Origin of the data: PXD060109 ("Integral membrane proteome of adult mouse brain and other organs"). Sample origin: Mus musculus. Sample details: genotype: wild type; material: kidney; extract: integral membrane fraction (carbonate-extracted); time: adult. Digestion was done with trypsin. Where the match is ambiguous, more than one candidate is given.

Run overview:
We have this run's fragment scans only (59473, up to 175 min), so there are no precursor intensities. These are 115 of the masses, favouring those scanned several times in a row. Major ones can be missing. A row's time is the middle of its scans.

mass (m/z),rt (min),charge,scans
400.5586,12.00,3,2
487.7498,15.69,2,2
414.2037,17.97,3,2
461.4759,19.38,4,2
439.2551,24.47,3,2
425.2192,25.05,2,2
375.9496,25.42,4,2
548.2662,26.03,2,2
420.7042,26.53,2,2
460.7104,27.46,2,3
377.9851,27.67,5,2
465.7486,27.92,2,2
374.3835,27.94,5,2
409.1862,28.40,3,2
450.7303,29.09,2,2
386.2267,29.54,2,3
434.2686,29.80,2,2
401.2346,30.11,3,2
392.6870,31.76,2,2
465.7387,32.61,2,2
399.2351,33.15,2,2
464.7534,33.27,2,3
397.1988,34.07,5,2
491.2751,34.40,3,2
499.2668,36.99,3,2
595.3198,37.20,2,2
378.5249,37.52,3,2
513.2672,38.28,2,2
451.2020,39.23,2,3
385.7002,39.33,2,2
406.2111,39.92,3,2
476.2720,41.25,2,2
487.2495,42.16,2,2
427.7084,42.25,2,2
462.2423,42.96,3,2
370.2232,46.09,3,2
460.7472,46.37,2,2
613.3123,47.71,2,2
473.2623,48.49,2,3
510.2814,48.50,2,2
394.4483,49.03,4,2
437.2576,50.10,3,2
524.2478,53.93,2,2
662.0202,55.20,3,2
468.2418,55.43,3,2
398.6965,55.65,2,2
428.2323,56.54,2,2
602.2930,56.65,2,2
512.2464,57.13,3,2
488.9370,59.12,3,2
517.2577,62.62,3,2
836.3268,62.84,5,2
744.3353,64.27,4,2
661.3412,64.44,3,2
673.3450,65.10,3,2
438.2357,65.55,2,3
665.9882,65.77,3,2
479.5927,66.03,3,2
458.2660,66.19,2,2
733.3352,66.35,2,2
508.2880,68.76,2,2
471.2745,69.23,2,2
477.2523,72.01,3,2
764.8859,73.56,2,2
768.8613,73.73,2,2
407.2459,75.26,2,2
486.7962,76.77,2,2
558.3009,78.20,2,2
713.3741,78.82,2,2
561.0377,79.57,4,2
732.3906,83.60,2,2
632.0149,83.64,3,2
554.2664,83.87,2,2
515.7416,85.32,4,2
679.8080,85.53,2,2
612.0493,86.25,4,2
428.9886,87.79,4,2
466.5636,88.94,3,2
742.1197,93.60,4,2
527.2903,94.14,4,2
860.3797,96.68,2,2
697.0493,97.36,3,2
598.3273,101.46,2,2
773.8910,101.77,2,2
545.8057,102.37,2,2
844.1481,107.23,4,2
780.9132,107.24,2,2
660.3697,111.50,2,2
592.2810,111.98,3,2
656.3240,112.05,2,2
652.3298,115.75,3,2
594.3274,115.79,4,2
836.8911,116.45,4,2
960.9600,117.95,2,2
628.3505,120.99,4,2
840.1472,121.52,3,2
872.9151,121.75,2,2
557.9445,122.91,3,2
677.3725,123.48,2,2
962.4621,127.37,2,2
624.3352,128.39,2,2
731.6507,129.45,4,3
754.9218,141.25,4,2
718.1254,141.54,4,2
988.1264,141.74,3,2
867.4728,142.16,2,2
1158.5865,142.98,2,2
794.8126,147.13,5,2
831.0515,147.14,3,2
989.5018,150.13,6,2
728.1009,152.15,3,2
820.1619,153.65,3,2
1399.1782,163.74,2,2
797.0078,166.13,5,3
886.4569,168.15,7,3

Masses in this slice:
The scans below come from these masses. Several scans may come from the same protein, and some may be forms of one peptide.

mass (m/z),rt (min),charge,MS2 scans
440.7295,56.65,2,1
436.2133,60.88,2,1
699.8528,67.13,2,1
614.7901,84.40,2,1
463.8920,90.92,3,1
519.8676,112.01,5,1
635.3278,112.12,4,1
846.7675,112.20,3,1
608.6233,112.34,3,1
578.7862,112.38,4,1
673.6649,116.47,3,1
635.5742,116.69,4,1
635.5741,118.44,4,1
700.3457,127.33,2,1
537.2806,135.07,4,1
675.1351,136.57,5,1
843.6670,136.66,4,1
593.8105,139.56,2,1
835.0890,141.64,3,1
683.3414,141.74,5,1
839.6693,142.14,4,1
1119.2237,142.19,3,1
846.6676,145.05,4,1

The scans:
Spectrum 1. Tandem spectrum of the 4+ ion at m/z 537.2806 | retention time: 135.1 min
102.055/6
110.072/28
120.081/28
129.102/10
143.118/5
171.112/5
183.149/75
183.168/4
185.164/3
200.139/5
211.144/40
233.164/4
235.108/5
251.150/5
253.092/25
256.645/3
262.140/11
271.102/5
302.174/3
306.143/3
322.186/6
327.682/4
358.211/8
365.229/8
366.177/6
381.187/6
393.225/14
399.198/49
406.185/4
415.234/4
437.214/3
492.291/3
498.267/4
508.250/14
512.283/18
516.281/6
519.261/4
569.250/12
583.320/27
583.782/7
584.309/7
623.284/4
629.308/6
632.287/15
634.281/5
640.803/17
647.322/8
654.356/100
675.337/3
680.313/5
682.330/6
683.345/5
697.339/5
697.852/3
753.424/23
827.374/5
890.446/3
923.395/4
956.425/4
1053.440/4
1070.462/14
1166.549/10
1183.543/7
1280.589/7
Putative peptide: PIFGTMKDFENLVAAIHDK [99%]
Source protein: Amino acid transporter heavy chain SLC3A1 (Slc3a1, Q91WV7)
Matched peaks: Imm-E at 102.06 | Imm-H at 110.07 | Imm-F at 120.08 | y1-H2O at 129.10 | int VA-CO at 143.12 | int VA at 171.11 | a2 at 183.15 | b2 at 211.14 | int IH at 251.15 | int HD at 253.09 | y4++ at 256.65 | y2 at 262.14 | int FGT at 306.14 | int AIH at 322.19 | y6++ at 327.68 | b3 at 358.21 | int IHD at 366.18 | y3-H2O at 381.19 | int AAIH at 393.23 | y3 at 399.20 | b4 at 415.23 | b8-NH3++ at 437.21 | b5-H2O at 498.27 | y4 at 512.28 | b5 at 516.28 | b9++ at 519.26 | y5 at 583.32 | b10++ at 583.78 | b6-H2O at 629.31 | b11-NH3++ at 632.29 | b11++ at 640.80 | b6 at 647.32 | y6 at 654.36 | b12++ at 697.34 | y7 at 753.42 | b8 at 890.45 | b10 at 1166.55 | b11 at 1280.59

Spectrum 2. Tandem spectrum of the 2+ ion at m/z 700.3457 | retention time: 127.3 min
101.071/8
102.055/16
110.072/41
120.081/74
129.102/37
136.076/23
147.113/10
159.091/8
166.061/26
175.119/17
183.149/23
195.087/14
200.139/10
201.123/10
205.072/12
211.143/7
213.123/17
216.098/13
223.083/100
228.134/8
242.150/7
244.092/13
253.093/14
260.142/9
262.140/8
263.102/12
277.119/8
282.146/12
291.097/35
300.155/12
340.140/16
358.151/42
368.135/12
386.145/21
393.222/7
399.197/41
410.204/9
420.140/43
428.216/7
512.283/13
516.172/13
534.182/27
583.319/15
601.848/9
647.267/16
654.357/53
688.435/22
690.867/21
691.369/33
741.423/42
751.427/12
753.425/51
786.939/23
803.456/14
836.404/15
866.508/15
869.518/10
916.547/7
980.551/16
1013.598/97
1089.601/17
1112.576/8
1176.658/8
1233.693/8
Compared with scan 1, the neutral mass is about 746.42 Da lighter. The peaks in common include scan 1's y2, y3, y4, y5, y6 and y7. Moved by the same mass: scan 1's b10 to 420.14 (b3 here), b11 to 534.18 (b4 here).
Putative peptide: (fo)-DFENLVAAIHDK [75%] or other [25%]
Source protein: Amino acid transporter heavy chain SLC3A1 (Slc3a1, Q91WV7), if the peptide is right
Matched peaks: Imm-E at 102.06 | Imm-H at 110.07 | Imm-F at 120.08 | y1-H2O at 129.10 | y1 at 147.11 | int VAA at 242.15 | y2 at 262.14 | a2 at 263.10 | b2 at 291.10 | int AAIH at 393.22 | y3 at 399.20 | b3 at 420.14 | y4 at 512.28 | b4-H2O at 516.17 | b4 at 534.18 | y5 at 583.32 | b5 at 647.27 | y6 at 654.36 | y7 at 753.43 | y8 at 866.51 | y9 at 980.55

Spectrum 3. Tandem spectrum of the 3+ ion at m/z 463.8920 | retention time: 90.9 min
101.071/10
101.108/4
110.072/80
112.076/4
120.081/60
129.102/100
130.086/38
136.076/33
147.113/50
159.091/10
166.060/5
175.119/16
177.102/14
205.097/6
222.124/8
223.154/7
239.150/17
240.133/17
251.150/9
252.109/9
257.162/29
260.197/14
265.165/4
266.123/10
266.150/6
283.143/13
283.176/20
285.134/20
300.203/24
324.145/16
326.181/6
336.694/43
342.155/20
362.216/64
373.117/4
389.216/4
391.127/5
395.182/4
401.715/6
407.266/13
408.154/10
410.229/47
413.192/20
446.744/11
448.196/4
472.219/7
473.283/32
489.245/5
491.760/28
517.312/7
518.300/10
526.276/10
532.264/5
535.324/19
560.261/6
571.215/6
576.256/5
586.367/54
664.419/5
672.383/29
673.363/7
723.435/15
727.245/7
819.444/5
Putative peptide: KQC(triox)YFHQFLK [90%]
Source protein: Amino acid transporter heavy chain SLC3A1 (Slc3a1, Q91WV7)
Matched peaks: Imm-Q at 101.07 | a1 at 101.11 | Imm-H at 110.07 | b2-H2O++ at 120.08 | y1-H2O at 129.10 | y1-NH3 at 130.09 | Imm-Y at 136.08 | y1 at 147.11 | b2-H2O at 239.15 | b2-NH3 at 240.13 | b2 at 257.16 | y2 at 260.20 | int HQ at 266.12 | int FH at 285.13 | y5++ at 336.69 | int QFL at 389.22 | b3-NH3 at 391.13 | y6-NH3++ at 401.72 | y3 at 407.27 | b3 at 408.15 | y6++ at 410.23 | int FHQ at 413.19 | int YFH at 448.20 | y7++ at 491.76 | y4-H2O at 517.31 | y4-NH3 at 518.30 | int HQFL at 526.28 | y4 at 535.32 | int FHQF at 560.26 | b4 at 571.22 | int YFHQ at 576.26 | y5 at 672.38 | y6 at 819.44

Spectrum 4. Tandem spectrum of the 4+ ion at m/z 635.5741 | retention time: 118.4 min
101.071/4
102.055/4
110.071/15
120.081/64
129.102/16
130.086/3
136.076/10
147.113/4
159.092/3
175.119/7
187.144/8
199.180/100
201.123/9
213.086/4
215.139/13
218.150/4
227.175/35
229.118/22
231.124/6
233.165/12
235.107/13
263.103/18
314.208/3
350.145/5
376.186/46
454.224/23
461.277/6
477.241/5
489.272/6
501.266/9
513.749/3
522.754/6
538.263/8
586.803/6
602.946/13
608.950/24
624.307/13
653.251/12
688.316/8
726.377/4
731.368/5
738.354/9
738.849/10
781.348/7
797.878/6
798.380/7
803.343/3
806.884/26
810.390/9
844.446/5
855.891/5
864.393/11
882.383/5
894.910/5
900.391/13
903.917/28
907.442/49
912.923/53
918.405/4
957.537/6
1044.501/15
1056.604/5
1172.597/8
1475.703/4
Putative peptide: LIIDFIPN(deam)HTSDKHPWFQSSR [98%]
Source protein: Amino acid transporter heavy chain SLC3A1 (Slc3a1, Q91WV7)
Matched peaks: Imm-Q at 101.07 | Imm-H at 110.07 | Imm-F at 120.08 | Imm-W at 159.09 | y1 at 175.12 | a2 at 199.18 | int ID-CO at 201.12 | int PN(deam) at 213.09 | b2 at 227.18 | int ID at 229.12 | int DF-CO at 235.11 | int DF at 263.10 | int PN(deam)H at 350.15 | int IDF at 376.19 | y7++ at 454.22 | y4 at 477.24 | int IIDF at 489.27 | y8-H2O++ at 513.75 | y8++ at 522.75 | y13+++ at 538.26 | y9++ at 586.80 | y15+++ at 608.95 | y5 at 624.31 | int PN(deam)HTSD at 653.25 | y12++ at 738.35 | y12++ isotope at 738.85 | y13-H2O++ at 797.88 | y13-H2O++ isotope at 798.38 | y13++ at 806.88 | y6 at 810.39 | y14-NH3++ at 855.89 | y14++ at 864.39 | y15-H2O++ at 903.92 | y7 at 907.44 | y15++ at 912.92 | y8 at 1044.50 | y9 at 1172.60 | y12 at 1475.70

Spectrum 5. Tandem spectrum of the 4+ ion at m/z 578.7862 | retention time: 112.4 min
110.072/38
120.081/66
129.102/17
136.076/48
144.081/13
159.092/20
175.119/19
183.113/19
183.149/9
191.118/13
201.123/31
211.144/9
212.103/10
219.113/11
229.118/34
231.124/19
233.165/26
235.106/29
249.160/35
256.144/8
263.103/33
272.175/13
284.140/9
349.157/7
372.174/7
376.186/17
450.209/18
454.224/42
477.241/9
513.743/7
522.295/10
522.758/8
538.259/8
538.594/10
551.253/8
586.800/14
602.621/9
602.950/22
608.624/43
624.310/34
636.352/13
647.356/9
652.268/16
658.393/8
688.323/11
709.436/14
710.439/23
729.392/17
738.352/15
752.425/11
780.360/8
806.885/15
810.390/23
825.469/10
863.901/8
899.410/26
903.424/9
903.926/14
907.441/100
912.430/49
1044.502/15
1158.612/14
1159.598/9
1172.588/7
Relative to scan 4, the neutral mass is about 227.15 Da lighter. Shared peaks include scan 4's y7++, y8, y8++, y9, y9++, y12++, y13++ and y13+++.
Putative peptide: IDFIPNHTSDKHPWFQSSR [99%]
Source protein: Amino acid transporter heavy chain SLC3A1 (Slc3a1, Q91WV7)
Matched peaks: Imm-H at 110.07 | Imm-F at 120.08 | Imm-W at 159.09 | y1 at 175.12 | int IP-CO at 183.15 | a2 at 201.12 | int IP at 211.14 | int PN at 212.10 | b2 at 229.12 | int DF-CO at 235.11 | int PW-CO at 256.14 | int DF at 263.10 | int PW at 284.14 | b3 at 376.19 | int PNHT at 450.21 | y7++ at 454.22 | y4 at 477.24 | y8-H2O++ at 513.74 | y8++ at 522.76 | y13+++ at 538.26 | y13+++ isotope at 538.59 | y9++ at 586.80 | y15+++ at 608.62 | y5 at 624.31 | int PNHTSD at 652.27 | y12++ at 738.35 | y13++ at 806.89 | y6 at 810.39 | y14++ at 863.90 | y15-H2O++ at 903.42 | y15-NH3++ at 903.93 | y7 at 907.44 | y15++ at 912.43 | y8 at 1044.50 | y9 at 1172.59

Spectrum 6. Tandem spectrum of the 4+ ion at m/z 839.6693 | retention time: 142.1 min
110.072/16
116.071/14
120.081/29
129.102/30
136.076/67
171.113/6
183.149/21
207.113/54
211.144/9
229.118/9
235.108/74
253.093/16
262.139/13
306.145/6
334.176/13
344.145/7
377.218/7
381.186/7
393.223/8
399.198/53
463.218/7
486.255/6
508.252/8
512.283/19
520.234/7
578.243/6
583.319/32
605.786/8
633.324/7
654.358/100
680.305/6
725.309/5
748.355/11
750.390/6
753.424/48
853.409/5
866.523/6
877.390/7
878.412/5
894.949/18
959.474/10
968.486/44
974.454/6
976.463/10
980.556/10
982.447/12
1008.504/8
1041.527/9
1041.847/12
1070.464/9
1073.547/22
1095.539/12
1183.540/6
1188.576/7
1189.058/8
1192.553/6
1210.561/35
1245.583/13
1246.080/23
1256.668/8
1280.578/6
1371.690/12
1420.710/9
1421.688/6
Against scan 1, this peptide measures about 1209.55 Da heavier. The peaks in common include scan 1's y2, y3, y4, y5, y6 and y7. Moved by the same mass, divided by the ion's charge: scan 1's b2 to 1420.71 (b12 here), b11++ to 1245.58 (b21++ here).
Putative peptide: YAVEDFKEIDPIFGTMKDFENLVAAIHDK [99%]
Source protein: Amino acid transporter heavy chain SLC3A1 (Slc3a1, Q91WV7)
Matched peaks: Imm-H at 110.07 | Imm-F at 120.08 | y1-H2O at 129.10 | Imm-Y at 136.08 | int AV at 171.11 | int PI-CO at 183.15 | a2 at 207.11 | int PI at 211.14 | int VE at 229.12 | b2 at 235.11 | int HD at 253.09 | y2 at 262.14 | int FGT at 306.15 | b3 at 334.18 | int VED at 344.15 | y7++ at 377.22 | y3-H2O at 381.19 | int AAIH at 393.22 | y3 at 399.20 | b4 at 463.22 | int KEID at 486.26 | y4 at 512.28 | b5 at 578.24 | y5 at 583.32 | b10++ at 605.79 | y6 at 654.36 | b6 at 725.31 | y13++ at 750.39 | y7 at 753.42 | b7 at 853.41 | y16++ at 894.95 | y17-H2O++ at 959.47 | y17++ at 968.49 | y9 at 980.56 | b8 at 982.45 | y19++ at 1073.55 | b9 at 1095.54 | b10-H2O at 1192.55 | b10 at 1210.56 | b21++ at 1245.58 | b21++ isotope at 1246.08 | y11 at 1256.67 | y12 at 1371.69 | b12 at 1420.71

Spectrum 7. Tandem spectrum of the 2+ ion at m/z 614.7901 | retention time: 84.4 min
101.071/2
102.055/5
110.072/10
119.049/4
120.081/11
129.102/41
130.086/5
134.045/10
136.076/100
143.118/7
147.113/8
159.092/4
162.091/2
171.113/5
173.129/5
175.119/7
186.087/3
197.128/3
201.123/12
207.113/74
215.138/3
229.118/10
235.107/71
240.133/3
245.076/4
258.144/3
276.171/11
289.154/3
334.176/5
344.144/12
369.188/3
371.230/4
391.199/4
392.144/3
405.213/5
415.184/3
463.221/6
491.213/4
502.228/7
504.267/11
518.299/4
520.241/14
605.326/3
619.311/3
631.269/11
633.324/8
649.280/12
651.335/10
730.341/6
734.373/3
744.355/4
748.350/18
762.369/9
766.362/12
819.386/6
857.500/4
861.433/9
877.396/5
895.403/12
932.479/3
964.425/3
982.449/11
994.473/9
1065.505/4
Relative to scan 6, this peptide measures about 2127.08 Da lighter. Shared peaks include that scan's b2, b3, b4 and b8.
Putative peptide: YAVEDFKEID [99%]
Source protein: Amino acid transporter heavy chain SLC3A1 (Slc3a1, Q91WV7)
Matched peaks: Imm-E at 102.06 | Imm-F at 120.08 | y1 at 134.05 | Imm-Y at 136.08 | int AV-CO at 143.12 | int AV at 171.11 | a2 at 207.11 | y2-H2O at 229.12 | b2 at 235.11 | int KE-H2O at 240.13 | int ED at 245.08 | int KE at 258.14 | int FK at 276.17 | b3 at 334.18 | int VED at 344.14 | int KEI at 371.23 | int DFK at 391.20 | int EDF at 392.14 | int FKE at 405.21 | int AVED at 415.18 | b4 at 463.22 | int VEDF at 491.21 | y4 at 504.27 | int FKEI at 518.30 | int EDFK at 520.24 | y5-H2O at 633.32 | y5 at 651.34 | y6-H2O at 748.35 | y6 at 766.36 | y7-H2O at 877.40 | y7 at 895.40 | b8 at 982.45 | y8 at 994.47 | y9 at 1065.51

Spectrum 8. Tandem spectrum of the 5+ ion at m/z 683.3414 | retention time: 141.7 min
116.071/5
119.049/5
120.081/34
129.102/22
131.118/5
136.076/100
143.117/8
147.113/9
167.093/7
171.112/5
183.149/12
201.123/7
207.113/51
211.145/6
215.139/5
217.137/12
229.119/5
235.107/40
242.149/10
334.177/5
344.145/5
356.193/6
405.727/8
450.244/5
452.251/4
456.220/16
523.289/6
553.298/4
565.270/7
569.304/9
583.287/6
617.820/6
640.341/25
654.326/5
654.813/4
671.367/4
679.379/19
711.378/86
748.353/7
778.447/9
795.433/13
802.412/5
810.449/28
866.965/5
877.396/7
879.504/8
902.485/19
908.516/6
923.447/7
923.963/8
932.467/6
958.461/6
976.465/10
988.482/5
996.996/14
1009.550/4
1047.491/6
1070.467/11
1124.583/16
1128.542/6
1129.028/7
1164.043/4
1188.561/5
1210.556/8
Putative peptide: YAVEDFKEIDPIFGTMKDFENLVAAIH(cam)DK [30%] or YAVEDFKEIDPIFGTMKDFENLVAAIHD(cam)K [5%] or other [65%]
Source protein: Amino acid transporter heavy chain SLC3A1 (Slc3a1, Q91WV7), if the peptide is right
Matched peaks for the leading candidate: Imm-F at 120.08 | y1-H2O at 129.10 | Imm-Y at 136.08 | int AV-CO at 143.12 | y1 at 147.11 | int AV at 171.11 | int PI-CO at 183.15 | int VE-CO at 201.12 | a2 at 207.11 | int PI at 211.15 | int VE at 229.12 | b2 at 235.11 | int VAA at 242.15 | b3 at 334.18 | int VED at 344.15 | y6++ at 356.19 | y7++ at 405.73 | int AAIH(cam) at 450.24 | y3 at 456.22 | y4 at 569.30 | y5 at 640.34 | y6 at 711.38 | y7 at 810.45 | y17-NH3++ at 988.48 | y17++ at 997.00 | b20++ at 1188.56 | b10 at 1210.56

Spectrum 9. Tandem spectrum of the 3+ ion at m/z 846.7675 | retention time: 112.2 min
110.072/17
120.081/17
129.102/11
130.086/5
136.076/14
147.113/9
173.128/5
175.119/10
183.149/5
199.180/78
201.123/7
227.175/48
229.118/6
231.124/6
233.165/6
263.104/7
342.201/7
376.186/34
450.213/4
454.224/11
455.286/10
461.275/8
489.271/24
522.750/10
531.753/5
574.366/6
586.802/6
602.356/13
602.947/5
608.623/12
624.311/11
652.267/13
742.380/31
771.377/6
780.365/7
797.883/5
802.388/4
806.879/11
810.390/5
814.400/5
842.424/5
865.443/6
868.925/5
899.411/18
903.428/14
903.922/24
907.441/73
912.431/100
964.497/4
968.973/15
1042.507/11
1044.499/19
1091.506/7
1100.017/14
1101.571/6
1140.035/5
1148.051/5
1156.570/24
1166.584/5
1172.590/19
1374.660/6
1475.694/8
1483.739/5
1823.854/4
Compared with scan 4, the neutral mass is about 0.99 Da lighter. Shared peaks include that scan's y7, y7++, y8, y8++, y9, y9++, y12 and y13++. Moved by the same mass, divided by the ion's charge: that scan's y15++ to 912.43.
Putative peptide: LIIDFIPNHTSDKHPWFQSSR [99%]
Source protein: Amino acid transporter heavy chain SLC3A1 (Slc3a1, Q91WV7)
Matched peaks: Imm-H at 110.07 | Imm-F at 120.08 | y1 at 175.12 | a2 at 199.18 | int ID-CO at 201.12 | b2 at 227.18 | int ID at 229.12 | int DF at 263.10 | int IID at 342.20 | int IDF at 376.19 | int PNHT at 450.21 | y7++ at 454.22 | b4 at 455.29 | int IIDF at 489.27 | y8++ at 522.75 | y9++ at 586.80 | b5 at 602.36 | y5 at 624.31 | int PNHTSD at 652.27 | y19+++ at 771.38 | y13-H2O++ at 797.88 | y13++ at 806.88 | y6 at 810.39 | y15-H2O++ at 903.43 | y15-NH3++ at 903.92 | y7 at 907.44 | y15++ at 912.43 | y16++ at 968.97 | y17++ at 1042.51 | y8 at 1044.50 | y18-NH3++ at 1091.51 | y18++ at 1100.02 | y19-NH3++ at 1148.05 | y19++ at 1156.57 | y9 at 1172.59 | y11 at 1374.66 | y12 at 1475.69 | y15 at 1823.85

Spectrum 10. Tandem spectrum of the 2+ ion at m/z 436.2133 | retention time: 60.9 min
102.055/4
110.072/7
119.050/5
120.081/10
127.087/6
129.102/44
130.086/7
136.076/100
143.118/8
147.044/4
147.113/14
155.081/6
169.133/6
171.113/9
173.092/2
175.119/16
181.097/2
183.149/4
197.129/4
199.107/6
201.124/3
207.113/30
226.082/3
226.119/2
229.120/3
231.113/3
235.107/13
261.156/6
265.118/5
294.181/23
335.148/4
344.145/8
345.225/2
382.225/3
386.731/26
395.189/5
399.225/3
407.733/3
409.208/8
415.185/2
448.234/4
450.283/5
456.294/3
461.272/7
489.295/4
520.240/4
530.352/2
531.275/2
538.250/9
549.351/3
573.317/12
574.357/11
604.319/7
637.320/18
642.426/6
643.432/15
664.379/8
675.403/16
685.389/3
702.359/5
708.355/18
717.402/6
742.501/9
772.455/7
Compared with scan 7, the neutral mass is about 357.15 Da lighter. The peaks in common include that scan's b2. Moved by the same mass: that scan's y4 to 147.11 (y1 here), y5 to 294.18 (y2 here), y6 to 409.21 (y3 here), y7 to 538.25 (y4 here), y8 to 637.32 (y5 here).
Putative peptide: YAVEDFK [99%]
Source protein: Amino acid transporter heavy chain SLC3A1 (Slc3a1, Q91WV7)
Matched peaks: Imm-E at 102.06 | Imm-F at 120.08 | y1-H2O at 129.10 | y1-NH3 at 130.09 | Imm-Y at 136.08 | int AV-CO at 143.12 | y1 at 147.11 | int AV at 171.11 | int VE-CO at 201.12 | a2 at 207.11 | int VE at 229.12 | b2 at 235.11 | y2 at 294.18 | int VED at 344.15 | y3 at 409.21 | int AVED at 415.19 | y4-H2O at 520.24 | y4 at 538.25 | y5 at 637.32 | y6 at 708.36

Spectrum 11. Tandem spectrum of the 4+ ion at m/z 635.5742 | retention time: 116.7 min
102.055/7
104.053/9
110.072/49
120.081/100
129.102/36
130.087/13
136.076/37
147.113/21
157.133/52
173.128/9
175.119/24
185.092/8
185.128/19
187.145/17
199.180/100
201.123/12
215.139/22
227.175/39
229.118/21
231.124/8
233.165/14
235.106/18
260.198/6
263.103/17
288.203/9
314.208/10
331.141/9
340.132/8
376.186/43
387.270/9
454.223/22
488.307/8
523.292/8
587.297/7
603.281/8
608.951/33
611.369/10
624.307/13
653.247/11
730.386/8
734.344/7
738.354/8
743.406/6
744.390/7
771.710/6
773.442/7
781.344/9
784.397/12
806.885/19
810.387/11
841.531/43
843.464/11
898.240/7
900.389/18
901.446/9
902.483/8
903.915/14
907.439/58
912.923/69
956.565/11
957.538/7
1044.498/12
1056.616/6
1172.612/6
The same precursor as scan 4, but 2 min earlier. Recurring here: that scan's y6, y7, y7++, y8, y12++, y13++, y15++ and y15+++.
Putative peptide: LIIDFIPN(deam)HTSDKHPWFQSSR [95%]
Source protein: Amino acid transporter heavy chain SLC3A1 (Slc3a1, Q91WV7)
Matched peaks: Imm-H at 110.07 | Imm-F at 120.08 | y1 at 175.12 | a2 at 199.18 | int ID-CO at 201.12 | b2 at 227.18 | int ID at 229.12 | int DF-CO at 235.11 | int DF at 263.10 | int IDF at 376.19 | y7++ at 454.22 | y15+++ at 608.95 | y5 at 624.31 | int PN(deam)HTSD at 653.25 | y12++ at 738.35 | y19+++ at 771.71 | y13++ at 806.89 | y6 at 810.39 | y15-H2O++ at 903.92 | y7 at 907.44 | y15++ at 912.92 | y8 at 1044.50

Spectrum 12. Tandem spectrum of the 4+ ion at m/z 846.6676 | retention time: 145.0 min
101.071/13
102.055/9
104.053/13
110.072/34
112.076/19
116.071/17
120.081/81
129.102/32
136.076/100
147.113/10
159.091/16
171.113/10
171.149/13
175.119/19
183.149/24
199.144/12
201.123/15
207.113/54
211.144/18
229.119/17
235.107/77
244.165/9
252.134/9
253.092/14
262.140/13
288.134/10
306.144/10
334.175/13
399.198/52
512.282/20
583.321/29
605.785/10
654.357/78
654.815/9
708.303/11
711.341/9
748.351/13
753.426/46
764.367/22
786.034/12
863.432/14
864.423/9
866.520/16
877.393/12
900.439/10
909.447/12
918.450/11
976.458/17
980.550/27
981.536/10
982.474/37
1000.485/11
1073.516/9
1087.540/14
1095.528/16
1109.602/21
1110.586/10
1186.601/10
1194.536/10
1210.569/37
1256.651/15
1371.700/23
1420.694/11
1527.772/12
Against scan 6, the neutral mass is about 27.99 Da heavier. Recurring here: scan 6's y3, y4, y5, y6, y7, y9, y11 and y12. Shifted by that mass, divided by the ion's charge: scan 6's y17++ to 982.47, y19++ to 1087.54.
Putative peptide: YAVEDFKEIDPIFGTMK(fo)DFENLVAAIHDK [85%] or other [15%]
Source protein: Amino acid transporter heavy chain SLC3A1 (Slc3a1, Q91WV7)
Matched peaks: Imm-E at 102.06 | Imm-M at 104.05 | Imm-H at 110.07 | Imm-F at 120.08 | y1-H2O at 129.10 | Imm-Y at 136.08 | y1 at 147.11 | int AV at 171.11 | int PI-CO at 183.15 | int VE-CO at 201.12 | a2 at 207.11 | int PI at 211.14 | int VE at 229.12 | b2 at 235.11 | int HD at 253.09 | y2 at 262.14 | int FGT-H2O at 288.13 | int FGT at 306.14 | b3 at 334.18 | y3 at 399.20 | y4 at 512.28 | y5 at 583.32 | b10++ at 605.79 | y6 at 654.36 | y7 at 753.43 | b15++ at 863.43 | y8 at 866.52 | y16-NH3++ at 900.44 | y9 at 980.55 | y17++ at 982.47 | y19++ at 1087.54 | b9 at 1095.53 | y10 at 1109.60 | b10 at 1210.57 | y11 at 1256.65 | y12 at 1371.70 | b12 at 1420.69 | y13 at 1527.77

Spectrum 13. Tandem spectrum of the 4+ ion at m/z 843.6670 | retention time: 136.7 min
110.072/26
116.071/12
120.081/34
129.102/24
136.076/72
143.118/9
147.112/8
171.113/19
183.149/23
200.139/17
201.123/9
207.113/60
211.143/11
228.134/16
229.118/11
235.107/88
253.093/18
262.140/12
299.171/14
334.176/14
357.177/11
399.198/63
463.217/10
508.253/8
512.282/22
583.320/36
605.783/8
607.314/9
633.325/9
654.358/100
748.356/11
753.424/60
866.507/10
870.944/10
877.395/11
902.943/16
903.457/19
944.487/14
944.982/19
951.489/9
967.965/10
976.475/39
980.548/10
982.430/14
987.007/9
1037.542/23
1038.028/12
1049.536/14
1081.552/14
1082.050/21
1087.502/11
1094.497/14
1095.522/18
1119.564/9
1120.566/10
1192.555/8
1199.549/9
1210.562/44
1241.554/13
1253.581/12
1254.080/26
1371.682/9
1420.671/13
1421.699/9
Against scan 6, this peptide measures about 15.99 Da heavier. The peaks in common include scan 6's y2, y3, y4, y5, y6, y7, y9 and y12. Shifted by that mass, divided by the ion's charge: that scan's b21++ to 1253.58, y16++ to 902.94, y17++ to 976.48, y19++ to 1081.55.
Putative peptide: YAVEDFKEIDPIFGTM(ox)KDFENLVAAIHDK [99%]
Source protein: Amino acid transporter heavy chain SLC3A1 (Slc3a1, Q91WV7)
Matched peaks: Imm-H at 110.07 | Imm-F at 120.08 | y1-H2O at 129.10 | Imm-Y at 136.08 | int AV-CO at 143.12 | y1 at 147.11 | int AV at 171.11 | int PI-CO at 183.15 | int NL-CO at 200.14 | int VE-CO at 201.12 | a2 at 207.11 | int PI at 211.14 | int NL at 228.13 | int VE at 229.12 | b2 at 235.11 | int HD at 253.09 | y2 at 262.14 | b3 at 334.18 | int ENL at 357.18 | y3 at 399.20 | b4 at 463.22 | y4 at 512.28 | y5 at 583.32 | b10++ at 605.78 | y6 at 654.36 | y7 at 753.42 | y8 at 866.51 | y16-CH4SO++ at 870.94 | y16++ at 902.94 | y17-CH4SO++ at 944.49 | y17-CH4SO++ isotope at 944.98 | y17-NH3++ at 967.97 | y17++ at 976.48 | y9 at 980.55 | y19++ at 1081.55 | y19++ isotope at 1082.05 | b9 at 1095.52 | b10-H2O at 1192.56 | b10 at 1210.56 | b21++ at 1253.58 | b21++ isotope at 1254.08 | y12 at 1371.68 | b25-H2O++ at 1421.70

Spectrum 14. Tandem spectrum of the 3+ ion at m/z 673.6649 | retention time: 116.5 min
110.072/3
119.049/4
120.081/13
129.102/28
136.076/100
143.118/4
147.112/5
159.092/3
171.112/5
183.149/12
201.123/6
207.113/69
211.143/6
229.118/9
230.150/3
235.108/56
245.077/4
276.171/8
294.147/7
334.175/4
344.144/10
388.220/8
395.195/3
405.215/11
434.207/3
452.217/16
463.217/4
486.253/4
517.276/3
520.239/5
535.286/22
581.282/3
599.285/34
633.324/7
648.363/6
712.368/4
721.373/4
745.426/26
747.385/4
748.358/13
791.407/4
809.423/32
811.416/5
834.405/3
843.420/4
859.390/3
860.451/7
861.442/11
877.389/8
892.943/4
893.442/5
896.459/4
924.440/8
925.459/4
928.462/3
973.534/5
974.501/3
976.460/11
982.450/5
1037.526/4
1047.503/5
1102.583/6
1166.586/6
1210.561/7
Compared with scan 13, this peptide measures about 1352.67 Da lighter. Shared peaks include scan 13's b2, b3, b4, b10 and y1. Shifted by that mass, divided by the ion's charge: scan 13's y19++ to 405.22 (y7++ here).
Putative peptide: YAVEDFKEIDPIFGTM(ox)K [99%]
Source protein: Amino acid transporter heavy chain SLC3A1 (Slc3a1, Q91WV7)
Matched peaks: Imm-F at 120.08 | y1-H2O at 129.10 | Imm-Y at 136.08 | int AV-CO at 143.12 | y1 at 147.11 | int AV at 171.11 | int PI-CO at 183.15 | int VE-CO at 201.12 | a2 at 207.11 | int PI at 211.14 | int VE at 229.12 | y2-CH4SO at 230.15 | b2 at 235.11 | int ED at 245.08 | int FK at 276.17 | y2 at 294.15 | b3 at 334.18 | int VED at 344.14 | y4-CH4SO at 388.22 | y3 at 395.20 | y7++ at 405.22 | y4-H2O at 434.21 | y4 at 452.22 | b4 at 463.22 | int KEID at 486.25 | int EDFK at 520.24 | y5-CH4SO at 535.29 | y5 at 599.29 | y6 at 712.37 | y12++ at 721.37 | y7-CH4SO at 745.43 | y7-H2O at 791.41 | y7 at 809.42 | y14-H2O++ at 834.41 | y8-CH4SO at 860.45 | y15++ at 892.94 | y15++ isotope at 893.44 | y16-CH4SO++ at 896.46 | y8 at 924.44 | y16++ at 928.46 | y9-CH4SO at 973.53 | b8 at 982.45 | y9 at 1037.53 | y10-CH4SO at 1102.58 | y10 at 1166.59 | b10 at 1210.56

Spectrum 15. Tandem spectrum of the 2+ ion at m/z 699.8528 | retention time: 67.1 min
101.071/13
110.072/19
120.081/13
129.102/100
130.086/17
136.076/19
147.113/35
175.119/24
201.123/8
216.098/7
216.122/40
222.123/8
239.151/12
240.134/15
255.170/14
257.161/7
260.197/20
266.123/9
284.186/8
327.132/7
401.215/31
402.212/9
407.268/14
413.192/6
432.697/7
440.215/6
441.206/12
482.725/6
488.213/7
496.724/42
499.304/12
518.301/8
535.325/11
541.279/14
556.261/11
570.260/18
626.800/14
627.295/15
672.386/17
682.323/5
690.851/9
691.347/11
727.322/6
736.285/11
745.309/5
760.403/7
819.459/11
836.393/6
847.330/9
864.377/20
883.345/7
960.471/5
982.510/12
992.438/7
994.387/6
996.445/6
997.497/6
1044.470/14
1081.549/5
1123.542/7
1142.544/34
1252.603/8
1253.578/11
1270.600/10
Compared with scan 3, the neutral mass is about 9.04 Da heavier. Recurring here: scan 3's b2, y1, y2, y3, y4, y5 and y6.
Putative peptide: KQC(cam)YFHQFLK [99%]
Source protein: Amino acid transporter heavy chain SLC3A1 (Slc3a1, Q91WV7)
Matched peaks: Imm-Q at 101.07 | Imm-H at 110.07 | Imm-F at 120.08 | y1-H2O at 129.10 | y1-NH3 at 130.09 | Imm-Y at 136.08 | y1 at 147.11 | b2-H2O at 239.15 | b2-NH3 at 240.13 | b2 at 257.16 | y2 at 260.20 | int HQ at 266.12 | y3 at 407.27 | int FHQ at 413.19 | b6++ at 432.70 | b7-NH3++ at 488.21 | b7++ at 496.72 | y4-NH3 at 518.30 | y4 at 535.33 | b8++ at 570.26 | b9++ at 626.80 | y9-NH3++ at 627.30 | y5 at 672.39 | p-H2O++ at 690.85 | p-NH3++ at 691.35 | b5 at 727.32 | y6 at 819.46 | b6 at 864.38 | y7 at 982.51 | b7 at 992.44 | y8 at 1142.54 | b9 at 1252.60 | y9-NH3 at 1253.58 | y9 at 1270.60

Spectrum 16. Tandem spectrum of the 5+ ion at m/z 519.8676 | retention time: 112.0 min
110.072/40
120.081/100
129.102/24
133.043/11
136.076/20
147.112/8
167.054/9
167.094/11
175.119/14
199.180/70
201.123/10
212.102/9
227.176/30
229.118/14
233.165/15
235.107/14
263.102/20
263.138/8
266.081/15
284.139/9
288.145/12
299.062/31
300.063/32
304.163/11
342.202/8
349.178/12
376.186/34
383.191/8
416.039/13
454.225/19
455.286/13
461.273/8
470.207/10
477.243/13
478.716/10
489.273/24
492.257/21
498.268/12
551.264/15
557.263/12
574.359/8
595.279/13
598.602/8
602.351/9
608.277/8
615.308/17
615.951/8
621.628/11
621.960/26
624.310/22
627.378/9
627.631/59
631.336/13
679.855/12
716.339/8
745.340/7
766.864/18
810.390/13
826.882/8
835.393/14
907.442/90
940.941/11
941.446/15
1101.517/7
Relative to scan 9, this peptide measures about 57.02 Da heavier. Shared peaks include scan 9's b2, b4, b5, y1, y5, y6, y7 and y7++. Moved by the same mass, divided by the ion's charge: that scan's y8 to 1101.52, y8++ to 551.26, y9++ to 615.31, y13++ to 835.39, y15++ to 940.94.
Putative peptide: LIIDFIPNHTSDKH(cam)PWFQSSR [90%]
Source protein: Amino acid transporter heavy chain SLC3A1 (Slc3a1, Q91WV7)
Matched peaks: Imm-H at 110.07 | Imm-F at 120.08 | y1 at 175.12 | a2 at 199.18 | int ID-CO at 201.12 | int PN at 212.10 | b2 at 227.18 | int ID at 229.12 | int DF-CO at 235.11 | int DF at 263.10 | int PW at 284.14 | int IID at 342.20 | y3 at 349.18 | int IDF at 376.19 | y7++ at 454.23 | b4 at 455.29 | y4 at 477.24 | int IIDF at 489.27 | y8++ at 551.26 | y13+++ at 557.26 | a5 at 574.36 | y14+++ at 595.28 | b5 at 602.35 | y9++ at 615.31 | y5 at 624.31 | y15+++ at 627.63 | y11++ at 716.34 | y12++ at 766.86 | y6 at 810.39 | y13-NH3++ at 826.88 | y13++ at 835.39 | y7 at 907.44 | y15++ at 940.94 | y15++ isotope at 941.45 | y8 at 1101.52

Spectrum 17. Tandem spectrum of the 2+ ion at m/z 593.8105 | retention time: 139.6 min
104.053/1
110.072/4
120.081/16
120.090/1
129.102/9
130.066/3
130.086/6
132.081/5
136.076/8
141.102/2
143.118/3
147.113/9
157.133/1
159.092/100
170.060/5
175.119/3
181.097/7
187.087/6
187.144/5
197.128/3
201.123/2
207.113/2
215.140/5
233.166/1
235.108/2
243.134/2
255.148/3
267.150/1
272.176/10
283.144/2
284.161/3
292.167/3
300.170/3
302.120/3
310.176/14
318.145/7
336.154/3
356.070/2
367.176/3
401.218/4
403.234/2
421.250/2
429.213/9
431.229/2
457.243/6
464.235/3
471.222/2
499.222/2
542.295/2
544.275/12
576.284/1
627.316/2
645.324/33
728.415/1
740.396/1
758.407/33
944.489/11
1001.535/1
Putative peptide: (fo)-TLWITSFYK [85%] or other [15%]
Source protein: Amino acid transporter heavy chain SLC3A1 (Slc3a1, Q91WV7)
Matched peaks: Imm-F at 120.08 | y1-H2O at 129.10 | y1-NH3 at 130.09 | Imm-Y at 136.08 | y1 at 147.11 | Imm-W at 159.09 | int SF-CO at 207.11 | a2 at 215.14 | int SF at 235.11 | b2 at 243.13 | int LW-CO at 272.18 | y2-H2O at 292.17 | int LW at 300.17 | y2 at 310.18 | int TSF-H2O at 318.15 | int TSF at 336.15 | a3 at 401.22 | b3 at 429.21 | y3 at 457.24 | y7-NH3++ at 464.24 | int TSFY at 499.22 | b4 at 542.30 | y4 at 544.28 | y5-H2O at 627.32 | y5 at 645.32 | y6-H2O at 740.40 | y6 at 758.41 | y7 at 944.49

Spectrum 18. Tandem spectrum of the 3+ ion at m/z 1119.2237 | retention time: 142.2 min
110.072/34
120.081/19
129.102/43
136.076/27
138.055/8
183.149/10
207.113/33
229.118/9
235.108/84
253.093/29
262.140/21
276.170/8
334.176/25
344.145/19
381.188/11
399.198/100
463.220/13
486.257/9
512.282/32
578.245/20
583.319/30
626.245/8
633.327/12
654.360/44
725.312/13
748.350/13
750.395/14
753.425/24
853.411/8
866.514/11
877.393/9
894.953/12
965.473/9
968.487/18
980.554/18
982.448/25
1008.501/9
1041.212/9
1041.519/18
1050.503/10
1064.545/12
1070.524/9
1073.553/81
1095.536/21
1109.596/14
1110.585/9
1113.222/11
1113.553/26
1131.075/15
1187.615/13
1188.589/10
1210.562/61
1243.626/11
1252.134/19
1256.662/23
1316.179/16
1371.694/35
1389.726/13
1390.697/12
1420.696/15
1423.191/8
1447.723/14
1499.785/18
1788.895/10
The same neutral mass as scan 6, in a different charge state and at about the same time. The peaks in common include that scan's y7, y9, y11, y12, y13++, y16++, y17++ and y19++.
Putative peptide: YAVEDFKEIDPIFGTMKDFENLVAAIHDK [99%]
Source protein: Amino acid transporter heavy chain SLC3A1 (Slc3a1, Q91WV7)
Matched peaks: Imm-H at 110.07 | Imm-F at 120.08 | y1-H2O at 129.10 | Imm-Y at 136.08 | a2 at 207.11 | int VE at 229.12 | b2 at 235.11 | int HD at 253.09 | y2 at 262.14 | int FK at 276.17 | b3 at 334.18 | int VED at 344.15 | y3-H2O at 381.19 | y3 at 399.20 | b4 at 463.22 | int KEID at 486.26 | y4 at 512.28 | b5 at 578.25 | y5 at 583.32 | y6 at 654.36 | b6 at 725.31 | y13++ at 750.40 | y7 at 753.43 | b7 at 853.41 | y8 at 866.51 | y16++ at 894.95 | y17++ at 968.49 | y9 at 980.55 | b8 at 982.45 | b18++ at 1050.50 | y19-H2O++ at 1064.55 | y19++ at 1073.55 | b9 at 1095.54 | y10 at 1109.60 | p-H2O+++ at 1113.22 | p-NH3+++ at 1113.55 | y20++ at 1131.08 | y21++ at 1187.62 | b10 at 1210.56 | y22-NH3++ at 1243.63 | y22++ at 1252.13 | y11 at 1256.66 | y23++ at 1316.18 | y12 at 1371.69 | b12 at 1420.70 | y13 at 1499.79 | y16 at 1788.90

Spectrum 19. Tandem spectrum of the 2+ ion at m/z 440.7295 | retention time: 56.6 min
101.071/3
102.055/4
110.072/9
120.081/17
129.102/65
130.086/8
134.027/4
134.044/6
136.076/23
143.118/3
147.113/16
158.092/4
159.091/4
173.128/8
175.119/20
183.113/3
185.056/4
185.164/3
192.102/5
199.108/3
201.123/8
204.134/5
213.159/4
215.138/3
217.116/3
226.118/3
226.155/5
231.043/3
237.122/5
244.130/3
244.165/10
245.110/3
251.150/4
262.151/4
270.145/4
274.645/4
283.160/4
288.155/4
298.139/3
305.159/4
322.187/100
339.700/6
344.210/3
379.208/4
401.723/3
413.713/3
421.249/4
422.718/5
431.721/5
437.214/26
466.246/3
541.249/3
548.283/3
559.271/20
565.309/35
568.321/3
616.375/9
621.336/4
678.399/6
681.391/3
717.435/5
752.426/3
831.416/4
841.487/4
Putative peptide: (fo)-SSLKDFR [85%] or other [15%]
Source protein: Amino acid transporter heavy chain SLC3A1 (Slc3a1, Q91WV7)
Matched peaks: Imm-F at 120.08 | y1-NH3 at 158.09 | int SL-CO at 173.13 | y1 at 175.12 | int SL-H2O at 183.11 | b2-H2O at 185.06 | int SL at 201.12 | int KD at 244.13 | y4-NH3++ at 274.65 | y4++ at 283.16 | a3 at 288.16 | b3-H2O at 298.14 | y2-NH3 at 305.16 | y2 at 322.19 | y5++ at 339.70 | p-H2O++ at 431.72 | y3 at 437.21 | y4-NH3 at 548.28 | b5 at 559.27 | y4 at 565.31 | y5 at 678.40

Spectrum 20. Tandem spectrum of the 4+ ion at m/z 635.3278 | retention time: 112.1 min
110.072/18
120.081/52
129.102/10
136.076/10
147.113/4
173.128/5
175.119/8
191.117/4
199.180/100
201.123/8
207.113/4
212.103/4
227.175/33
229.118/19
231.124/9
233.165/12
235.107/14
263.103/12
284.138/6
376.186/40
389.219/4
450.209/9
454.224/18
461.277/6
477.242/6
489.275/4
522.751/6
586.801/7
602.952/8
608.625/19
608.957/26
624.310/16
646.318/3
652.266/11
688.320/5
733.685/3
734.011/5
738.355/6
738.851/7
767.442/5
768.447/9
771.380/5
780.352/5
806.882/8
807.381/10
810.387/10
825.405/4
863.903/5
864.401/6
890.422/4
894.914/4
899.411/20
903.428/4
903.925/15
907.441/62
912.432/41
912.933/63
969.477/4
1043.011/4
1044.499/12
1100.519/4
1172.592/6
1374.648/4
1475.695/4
Same neutral mass as scan 9, in a different charge state and at about the same time. The peaks in common include that scan's y8++, y9, y9++, y11, y12, y13++, y15++ and y19+++.
Putative peptide: LIIDFIPNHTSDKHPWFQSSR [99%]
Source protein: Amino acid transporter heavy chain SLC3A1 (Slc3a1, Q91WV7)
Matched peaks: Imm-H at 110.07 | Imm-F at 120.08 | y1 at 175.12 | a2 at 199.18 | int ID-CO at 201.12 | int PN at 212.10 | b2 at 227.18 | int ID at 229.12 | int DF-CO at 235.11 | int DF at 263.10 | int PW at 284.14 | int IDF at 376.19 | int PNHT at 450.21 | y7++ at 454.22 | y4 at 477.24 | y8++ at 522.75 | y9++ at 586.80 | y15+++ at 608.63 | y15+++ isotope at 608.96 | y5 at 624.31 | y16+++ at 646.32 | int PNHTSD at 652.27 | y18+++ at 733.69 | y12++ at 738.36 | y12++ isotope at 738.85 | y19+++ at 771.38 | y13++ at 806.88 | y13++ isotope at 807.38 | y6 at 810.39 | y14++ at 863.90 | y14++ isotope at 864.40 | y7-NH3 at 890.42 | y15-H2O++ at 903.43 | y15-NH3++ at 903.93 | y7 at 907.44 | y15++ at 912.43 | y15++ isotope at 912.93 | y8 at 1044.50 | y9 at 1172.59 | y11 at 1374.65 | y12 at 1475.70

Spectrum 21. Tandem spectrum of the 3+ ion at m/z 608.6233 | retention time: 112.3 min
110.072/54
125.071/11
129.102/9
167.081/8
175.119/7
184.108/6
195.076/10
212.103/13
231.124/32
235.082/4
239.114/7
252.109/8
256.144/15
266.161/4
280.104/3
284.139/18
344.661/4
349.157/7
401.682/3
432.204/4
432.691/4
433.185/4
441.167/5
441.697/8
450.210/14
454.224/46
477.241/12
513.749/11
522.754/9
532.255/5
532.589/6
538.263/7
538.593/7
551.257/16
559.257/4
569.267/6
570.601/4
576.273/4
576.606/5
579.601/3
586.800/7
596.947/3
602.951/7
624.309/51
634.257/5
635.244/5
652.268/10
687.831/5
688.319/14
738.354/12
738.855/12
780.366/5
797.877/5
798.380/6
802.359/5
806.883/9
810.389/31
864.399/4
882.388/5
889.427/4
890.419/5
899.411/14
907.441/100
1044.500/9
Relative to scan 5, the neutral mass is about 488.27 Da lighter. The peaks in common include that scan's y6, y7, y7++, y8, y8++, y9++, y13++ and y13+++.
Putative peptide: PNHTSDKHPWFQSSR [99%]
Source protein: Amino acid transporter heavy chain SLC3A1 (Slc3a1, Q91WV7)
Matched peaks: Imm-H at 110.07 | y1 at 175.12 | a2 at 184.11 | b2-NH3 at 195.08 | b2 at 212.10 | int HT at 239.11 | int NH at 252.11 | int PW-CO at 256.14 | int KH at 266.16 | int PW at 284.14 | b4-H2O at 432.20 | b4-NH3 at 433.19 | b4 at 450.21 | y7++ at 454.22 | y4 at 477.24 | y8-H2O++ at 513.75 | y8++ at 522.75 | y13+++ at 538.26 | y13+++ isotope at 538.59 | y14+++ at 576.27 | y14+++ isotope at 576.61 | y9++ at 586.80 | p-NH3+++ at 602.95 | y5 at 624.31 | b6-H2O at 634.26 | b6-NH3 at 635.24 | b6 at 652.27 | y11++ at 687.83 | b7 at 780.37 | y13-H2O++ at 797.88 | y13-H2O++ isotope at 798.38 | y13++ at 806.88 | y6 at 810.39 | y7-H2O at 889.43 | y7-NH3 at 890.42 | b8-H2O at 899.41 | y7 at 907.44 | y8 at 1044.50

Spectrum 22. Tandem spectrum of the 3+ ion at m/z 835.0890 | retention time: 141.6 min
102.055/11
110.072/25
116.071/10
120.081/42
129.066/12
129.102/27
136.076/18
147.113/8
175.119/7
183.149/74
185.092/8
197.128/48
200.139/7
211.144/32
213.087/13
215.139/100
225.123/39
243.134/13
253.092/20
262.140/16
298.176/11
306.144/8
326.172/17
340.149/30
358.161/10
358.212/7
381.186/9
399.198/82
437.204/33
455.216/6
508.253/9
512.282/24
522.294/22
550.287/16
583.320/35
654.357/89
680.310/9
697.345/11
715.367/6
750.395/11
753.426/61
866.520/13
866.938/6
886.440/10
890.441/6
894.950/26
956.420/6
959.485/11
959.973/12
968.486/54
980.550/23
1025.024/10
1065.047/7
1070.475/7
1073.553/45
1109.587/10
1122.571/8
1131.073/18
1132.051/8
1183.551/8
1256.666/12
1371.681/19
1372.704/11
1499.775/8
Compared with scan 1, this peptide measures about 357.15 Da heavier. Recurring here: scan 1's y2, y3, y4, y5, y6 and y7. Moved by the same mass: scan 1's b3 to 715.37 (b6 here).
Putative peptide: EIDPIFGTMKDFENLVAAIHDK [99%]
Source protein: Amino acid transporter heavy chain SLC3A1 (Slc3a1, Q91WV7)
Matched peaks: a1 at 102.06 | Imm-H at 110.07 | Imm-F at 120.08 | y1-H2O at 129.10 | y1 at 147.11 | int PI-CO at 183.15 | int DP-CO at 185.09 | int PI at 211.14 | int DP at 213.09 | a2 at 215.14 | b2-H2O at 225.12 | b2 at 243.13 | int HD at 253.09 | y2 at 262.14 | int FGT at 306.14 | int IDP at 326.17 | b3-H2O at 340.15 | b3 at 358.16 | int PIF at 358.21 | y3-H2O at 381.19 | y3 at 399.20 | b4-H2O at 437.20 | b4 at 455.22 | y4 at 512.28 | b5-H2O at 550.29 | y5 at 583.32 | y6 at 654.36 | b6 at 715.37 | y13++ at 750.40 | y7 at 753.43 | y16-NH3++ at 886.44 | y16++ at 894.95 | y17-H2O++ at 959.49 | y17-NH3++ at 959.97 | y17++ at 968.49 | y9 at 980.55 | y18++ at 1025.02 | y19-NH3++ at 1065.05 | y19++ at 1073.55 | y10 at 1109.59 | y20++ at 1131.07 | y11 at 1256.67 | y12 at 1371.68 | y13 at 1499.78

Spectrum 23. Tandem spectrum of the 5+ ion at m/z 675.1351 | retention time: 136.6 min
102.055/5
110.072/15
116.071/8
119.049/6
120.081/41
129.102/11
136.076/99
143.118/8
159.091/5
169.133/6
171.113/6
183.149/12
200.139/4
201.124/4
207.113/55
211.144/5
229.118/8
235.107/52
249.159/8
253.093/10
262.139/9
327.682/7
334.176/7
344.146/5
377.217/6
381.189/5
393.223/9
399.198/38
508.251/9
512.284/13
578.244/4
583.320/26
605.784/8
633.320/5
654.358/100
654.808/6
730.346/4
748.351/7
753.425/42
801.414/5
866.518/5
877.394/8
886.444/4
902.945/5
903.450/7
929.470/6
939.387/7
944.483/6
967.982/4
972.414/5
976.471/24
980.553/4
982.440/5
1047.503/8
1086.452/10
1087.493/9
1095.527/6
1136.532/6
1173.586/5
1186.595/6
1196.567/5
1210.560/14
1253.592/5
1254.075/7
The same neutral mass as scan 13, at another charge and at about the same time. The peaks in common include scan 13's y4, y5, y6, y7, y8, y9, y16++ and y17++.
Putative peptide: YAVEDFKEIDPIFGTM(ox)KDFENLVAAIHDK [99%]
Source protein: Amino acid transporter heavy chain SLC3A1 (Slc3a1, Q91WV7)
Matched peaks: Imm-E at 102.06 | Imm-H at 110.07 | Imm-F at 120.08 | y1-H2O at 129.10 | Imm-Y at 136.08 | int AV-CO at 143.12 | int AV at 171.11 | int PI-CO at 183.15 | int VE-CO at 201.12 | a2 at 207.11 | int PI at 211.14 | int VE at 229.12 | b2 at 235.11 | int HD at 253.09 | y2 at 262.14 | y6++ at 327.68 | b3 at 334.18 | int VED at 344.15 | y7++ at 377.22 | y3-H2O at 381.19 | int AAIH at 393.22 | y3 at 399.20 | y4 at 512.28 | b5 at 578.24 | y5 at 583.32 | b10++ at 605.78 | y6 at 654.36 | y7 at 753.43 | y8 at 866.52 | y16++ at 902.95 | y16++ isotope at 903.45 | y17-CH4SO++ at 944.48 | y17++ at 976.47 | y9 at 980.55 | b8 at 982.44 | b9 at 1095.53 | y21-H2O++ at 1186.60 | b20++ at 1196.57 | b10 at 1210.56

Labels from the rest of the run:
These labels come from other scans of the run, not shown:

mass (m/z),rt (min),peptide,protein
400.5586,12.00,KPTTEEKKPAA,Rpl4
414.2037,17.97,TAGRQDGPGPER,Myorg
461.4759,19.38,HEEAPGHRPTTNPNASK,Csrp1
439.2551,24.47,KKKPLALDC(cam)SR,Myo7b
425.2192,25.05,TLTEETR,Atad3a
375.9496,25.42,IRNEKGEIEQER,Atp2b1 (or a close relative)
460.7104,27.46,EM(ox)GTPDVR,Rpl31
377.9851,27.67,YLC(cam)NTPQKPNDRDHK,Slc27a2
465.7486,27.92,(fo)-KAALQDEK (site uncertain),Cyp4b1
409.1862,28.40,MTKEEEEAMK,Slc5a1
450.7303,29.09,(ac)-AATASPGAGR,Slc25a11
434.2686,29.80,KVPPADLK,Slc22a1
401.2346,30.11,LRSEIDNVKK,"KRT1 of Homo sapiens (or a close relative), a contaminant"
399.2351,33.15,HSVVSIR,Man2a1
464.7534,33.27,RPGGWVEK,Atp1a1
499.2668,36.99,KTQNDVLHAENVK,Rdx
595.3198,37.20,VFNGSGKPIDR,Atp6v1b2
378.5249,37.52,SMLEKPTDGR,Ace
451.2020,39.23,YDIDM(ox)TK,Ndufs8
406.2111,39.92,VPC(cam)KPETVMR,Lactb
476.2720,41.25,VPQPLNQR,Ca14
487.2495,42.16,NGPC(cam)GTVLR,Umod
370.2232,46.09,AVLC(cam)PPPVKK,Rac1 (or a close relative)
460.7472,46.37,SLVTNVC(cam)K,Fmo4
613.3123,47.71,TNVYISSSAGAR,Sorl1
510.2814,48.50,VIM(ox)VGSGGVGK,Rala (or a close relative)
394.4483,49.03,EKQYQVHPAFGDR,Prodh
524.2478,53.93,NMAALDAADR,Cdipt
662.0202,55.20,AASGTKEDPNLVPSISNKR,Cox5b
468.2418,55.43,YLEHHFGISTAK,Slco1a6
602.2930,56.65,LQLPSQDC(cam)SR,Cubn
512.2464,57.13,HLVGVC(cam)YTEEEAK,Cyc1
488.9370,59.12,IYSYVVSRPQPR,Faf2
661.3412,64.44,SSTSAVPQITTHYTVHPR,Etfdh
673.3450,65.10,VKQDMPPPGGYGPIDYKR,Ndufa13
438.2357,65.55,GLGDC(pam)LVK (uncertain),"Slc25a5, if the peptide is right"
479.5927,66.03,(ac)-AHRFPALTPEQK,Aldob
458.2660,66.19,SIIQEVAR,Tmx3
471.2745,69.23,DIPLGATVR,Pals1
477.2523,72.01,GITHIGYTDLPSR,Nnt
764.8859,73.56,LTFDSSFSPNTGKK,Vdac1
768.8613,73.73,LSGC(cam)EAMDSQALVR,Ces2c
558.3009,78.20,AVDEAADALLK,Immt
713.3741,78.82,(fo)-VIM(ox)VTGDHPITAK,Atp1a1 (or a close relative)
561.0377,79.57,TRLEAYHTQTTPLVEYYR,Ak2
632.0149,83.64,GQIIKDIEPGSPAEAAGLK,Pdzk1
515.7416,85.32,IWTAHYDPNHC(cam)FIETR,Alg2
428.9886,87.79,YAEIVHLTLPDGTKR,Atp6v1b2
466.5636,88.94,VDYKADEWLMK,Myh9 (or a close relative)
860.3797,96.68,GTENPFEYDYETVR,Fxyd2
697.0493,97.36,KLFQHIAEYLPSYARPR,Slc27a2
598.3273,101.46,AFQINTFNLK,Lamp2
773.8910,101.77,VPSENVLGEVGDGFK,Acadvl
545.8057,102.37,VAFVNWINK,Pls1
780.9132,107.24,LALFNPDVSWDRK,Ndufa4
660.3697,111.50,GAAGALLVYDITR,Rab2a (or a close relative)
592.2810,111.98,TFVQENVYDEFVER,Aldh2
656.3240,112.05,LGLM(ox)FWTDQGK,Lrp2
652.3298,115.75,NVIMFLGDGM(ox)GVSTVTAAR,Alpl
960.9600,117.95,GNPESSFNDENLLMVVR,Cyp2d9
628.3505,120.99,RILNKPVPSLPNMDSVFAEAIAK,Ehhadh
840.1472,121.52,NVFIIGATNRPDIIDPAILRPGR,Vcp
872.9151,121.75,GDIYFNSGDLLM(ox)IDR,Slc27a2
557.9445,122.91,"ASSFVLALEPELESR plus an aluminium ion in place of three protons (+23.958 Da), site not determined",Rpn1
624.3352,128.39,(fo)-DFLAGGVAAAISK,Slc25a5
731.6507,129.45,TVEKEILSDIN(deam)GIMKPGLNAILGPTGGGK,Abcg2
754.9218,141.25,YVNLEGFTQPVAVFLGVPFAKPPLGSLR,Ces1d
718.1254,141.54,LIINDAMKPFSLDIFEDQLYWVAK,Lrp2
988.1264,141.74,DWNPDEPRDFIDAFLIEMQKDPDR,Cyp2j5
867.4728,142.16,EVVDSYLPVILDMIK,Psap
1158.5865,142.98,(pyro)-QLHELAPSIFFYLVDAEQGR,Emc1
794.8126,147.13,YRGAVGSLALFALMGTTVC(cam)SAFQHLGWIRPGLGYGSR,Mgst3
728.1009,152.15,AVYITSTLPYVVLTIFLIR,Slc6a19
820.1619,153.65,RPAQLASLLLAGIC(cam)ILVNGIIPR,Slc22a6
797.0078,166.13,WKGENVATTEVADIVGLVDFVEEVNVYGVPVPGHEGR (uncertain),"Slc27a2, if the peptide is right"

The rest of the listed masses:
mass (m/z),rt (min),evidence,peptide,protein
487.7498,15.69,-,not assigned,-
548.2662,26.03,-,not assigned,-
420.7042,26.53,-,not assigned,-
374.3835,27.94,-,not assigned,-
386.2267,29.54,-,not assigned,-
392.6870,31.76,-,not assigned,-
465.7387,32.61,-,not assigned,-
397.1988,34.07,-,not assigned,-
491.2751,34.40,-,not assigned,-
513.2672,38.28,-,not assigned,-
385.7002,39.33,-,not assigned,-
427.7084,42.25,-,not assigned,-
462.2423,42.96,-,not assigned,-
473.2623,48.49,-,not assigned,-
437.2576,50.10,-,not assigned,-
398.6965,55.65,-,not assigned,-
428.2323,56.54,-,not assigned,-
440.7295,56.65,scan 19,(fo)-SSLKDFR,Slc3a1
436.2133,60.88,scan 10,YAVEDFK,Slc3a1
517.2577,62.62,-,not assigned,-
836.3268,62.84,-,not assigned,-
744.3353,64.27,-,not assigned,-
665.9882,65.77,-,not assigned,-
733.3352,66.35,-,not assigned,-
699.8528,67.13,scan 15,KQC(cam)YFHQFLK,Slc3a1
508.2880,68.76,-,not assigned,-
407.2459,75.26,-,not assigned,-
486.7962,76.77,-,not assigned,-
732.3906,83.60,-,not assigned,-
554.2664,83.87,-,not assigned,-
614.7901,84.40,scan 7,YAVEDFKEID,Slc3a1
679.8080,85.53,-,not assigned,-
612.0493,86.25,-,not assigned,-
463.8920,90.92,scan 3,KQC(triox)YFHQFLK,Slc3a1
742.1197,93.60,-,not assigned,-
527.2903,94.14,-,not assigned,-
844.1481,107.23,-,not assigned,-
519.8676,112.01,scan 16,LIIDFIPNHTSDKH(cam)PWFQSSR,Slc3a1
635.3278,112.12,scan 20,LIIDFIPNHTSDKHPWFQSSR,Slc3a1
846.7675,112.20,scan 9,LIIDFIPNHTSDKHPWFQSSR,Slc3a1
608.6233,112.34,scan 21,PNHTSDKHPWFQSSR,Slc3a1
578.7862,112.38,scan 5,IDFIPNHTSDKHPWFQSSR,Slc3a1
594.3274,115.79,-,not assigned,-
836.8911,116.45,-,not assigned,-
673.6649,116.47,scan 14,YAVEDFKEIDPIFGTM(ox)K,Slc3a1
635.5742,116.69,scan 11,LIIDFIPN(deam)HTSDKHPWFQSSR,Slc3a1
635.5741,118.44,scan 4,LIIDFIPN(deam)HTSDKHPWFQSSR,Slc3a1
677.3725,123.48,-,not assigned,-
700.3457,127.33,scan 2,(fo)-DFENLVAAIHDK (uncertain),"Slc3a1, if the peptide is right"
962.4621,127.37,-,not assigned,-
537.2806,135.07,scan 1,PIFGTMKDFENLVAAIHDK,Slc3a1
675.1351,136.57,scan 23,YAVEDFKEIDPIFGTM(ox)KDFENLVAAIHDK,Slc3a1
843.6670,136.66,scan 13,YAVEDFKEIDPIFGTM(ox)KDFENLVAAIHDK,Slc3a1
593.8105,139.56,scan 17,(fo)-TLWITSFYK,Slc3a1
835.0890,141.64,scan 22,EIDPIFGTMKDFENLVAAIHDK,Slc3a1
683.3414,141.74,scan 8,YAVEDFKEIDPIFGTMKDFENLVAAIH(cam)DK (only a guess),"Slc3a1, if the peptide is right"
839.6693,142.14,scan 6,YAVEDFKEIDPIFGTMKDFENLVAAIHDK,Slc3a1
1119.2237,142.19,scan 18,YAVEDFKEIDPIFGTMKDFENLVAAIHDK,Slc3a1
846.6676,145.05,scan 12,YAVEDFKEIDPIFGTMK(fo)DFENLVAAIHDK,Slc3a1
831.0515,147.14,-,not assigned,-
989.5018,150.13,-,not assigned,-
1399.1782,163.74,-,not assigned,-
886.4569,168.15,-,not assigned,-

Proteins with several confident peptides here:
- Scans 1, 3, 4, 5, 6, 7, 9, 10, 11, 12, 13, 14, 15, 16, 17, 18, 19, 20, 21, 22 and 23: 12 peptides of Amino acid transporter heavy chain SLC3A1 (Slc3a1, Q91WV7). These scans cover residues 158-202, 206-226 and 270-279 of its 685 residues. Scans 2 and 8 may belong here too.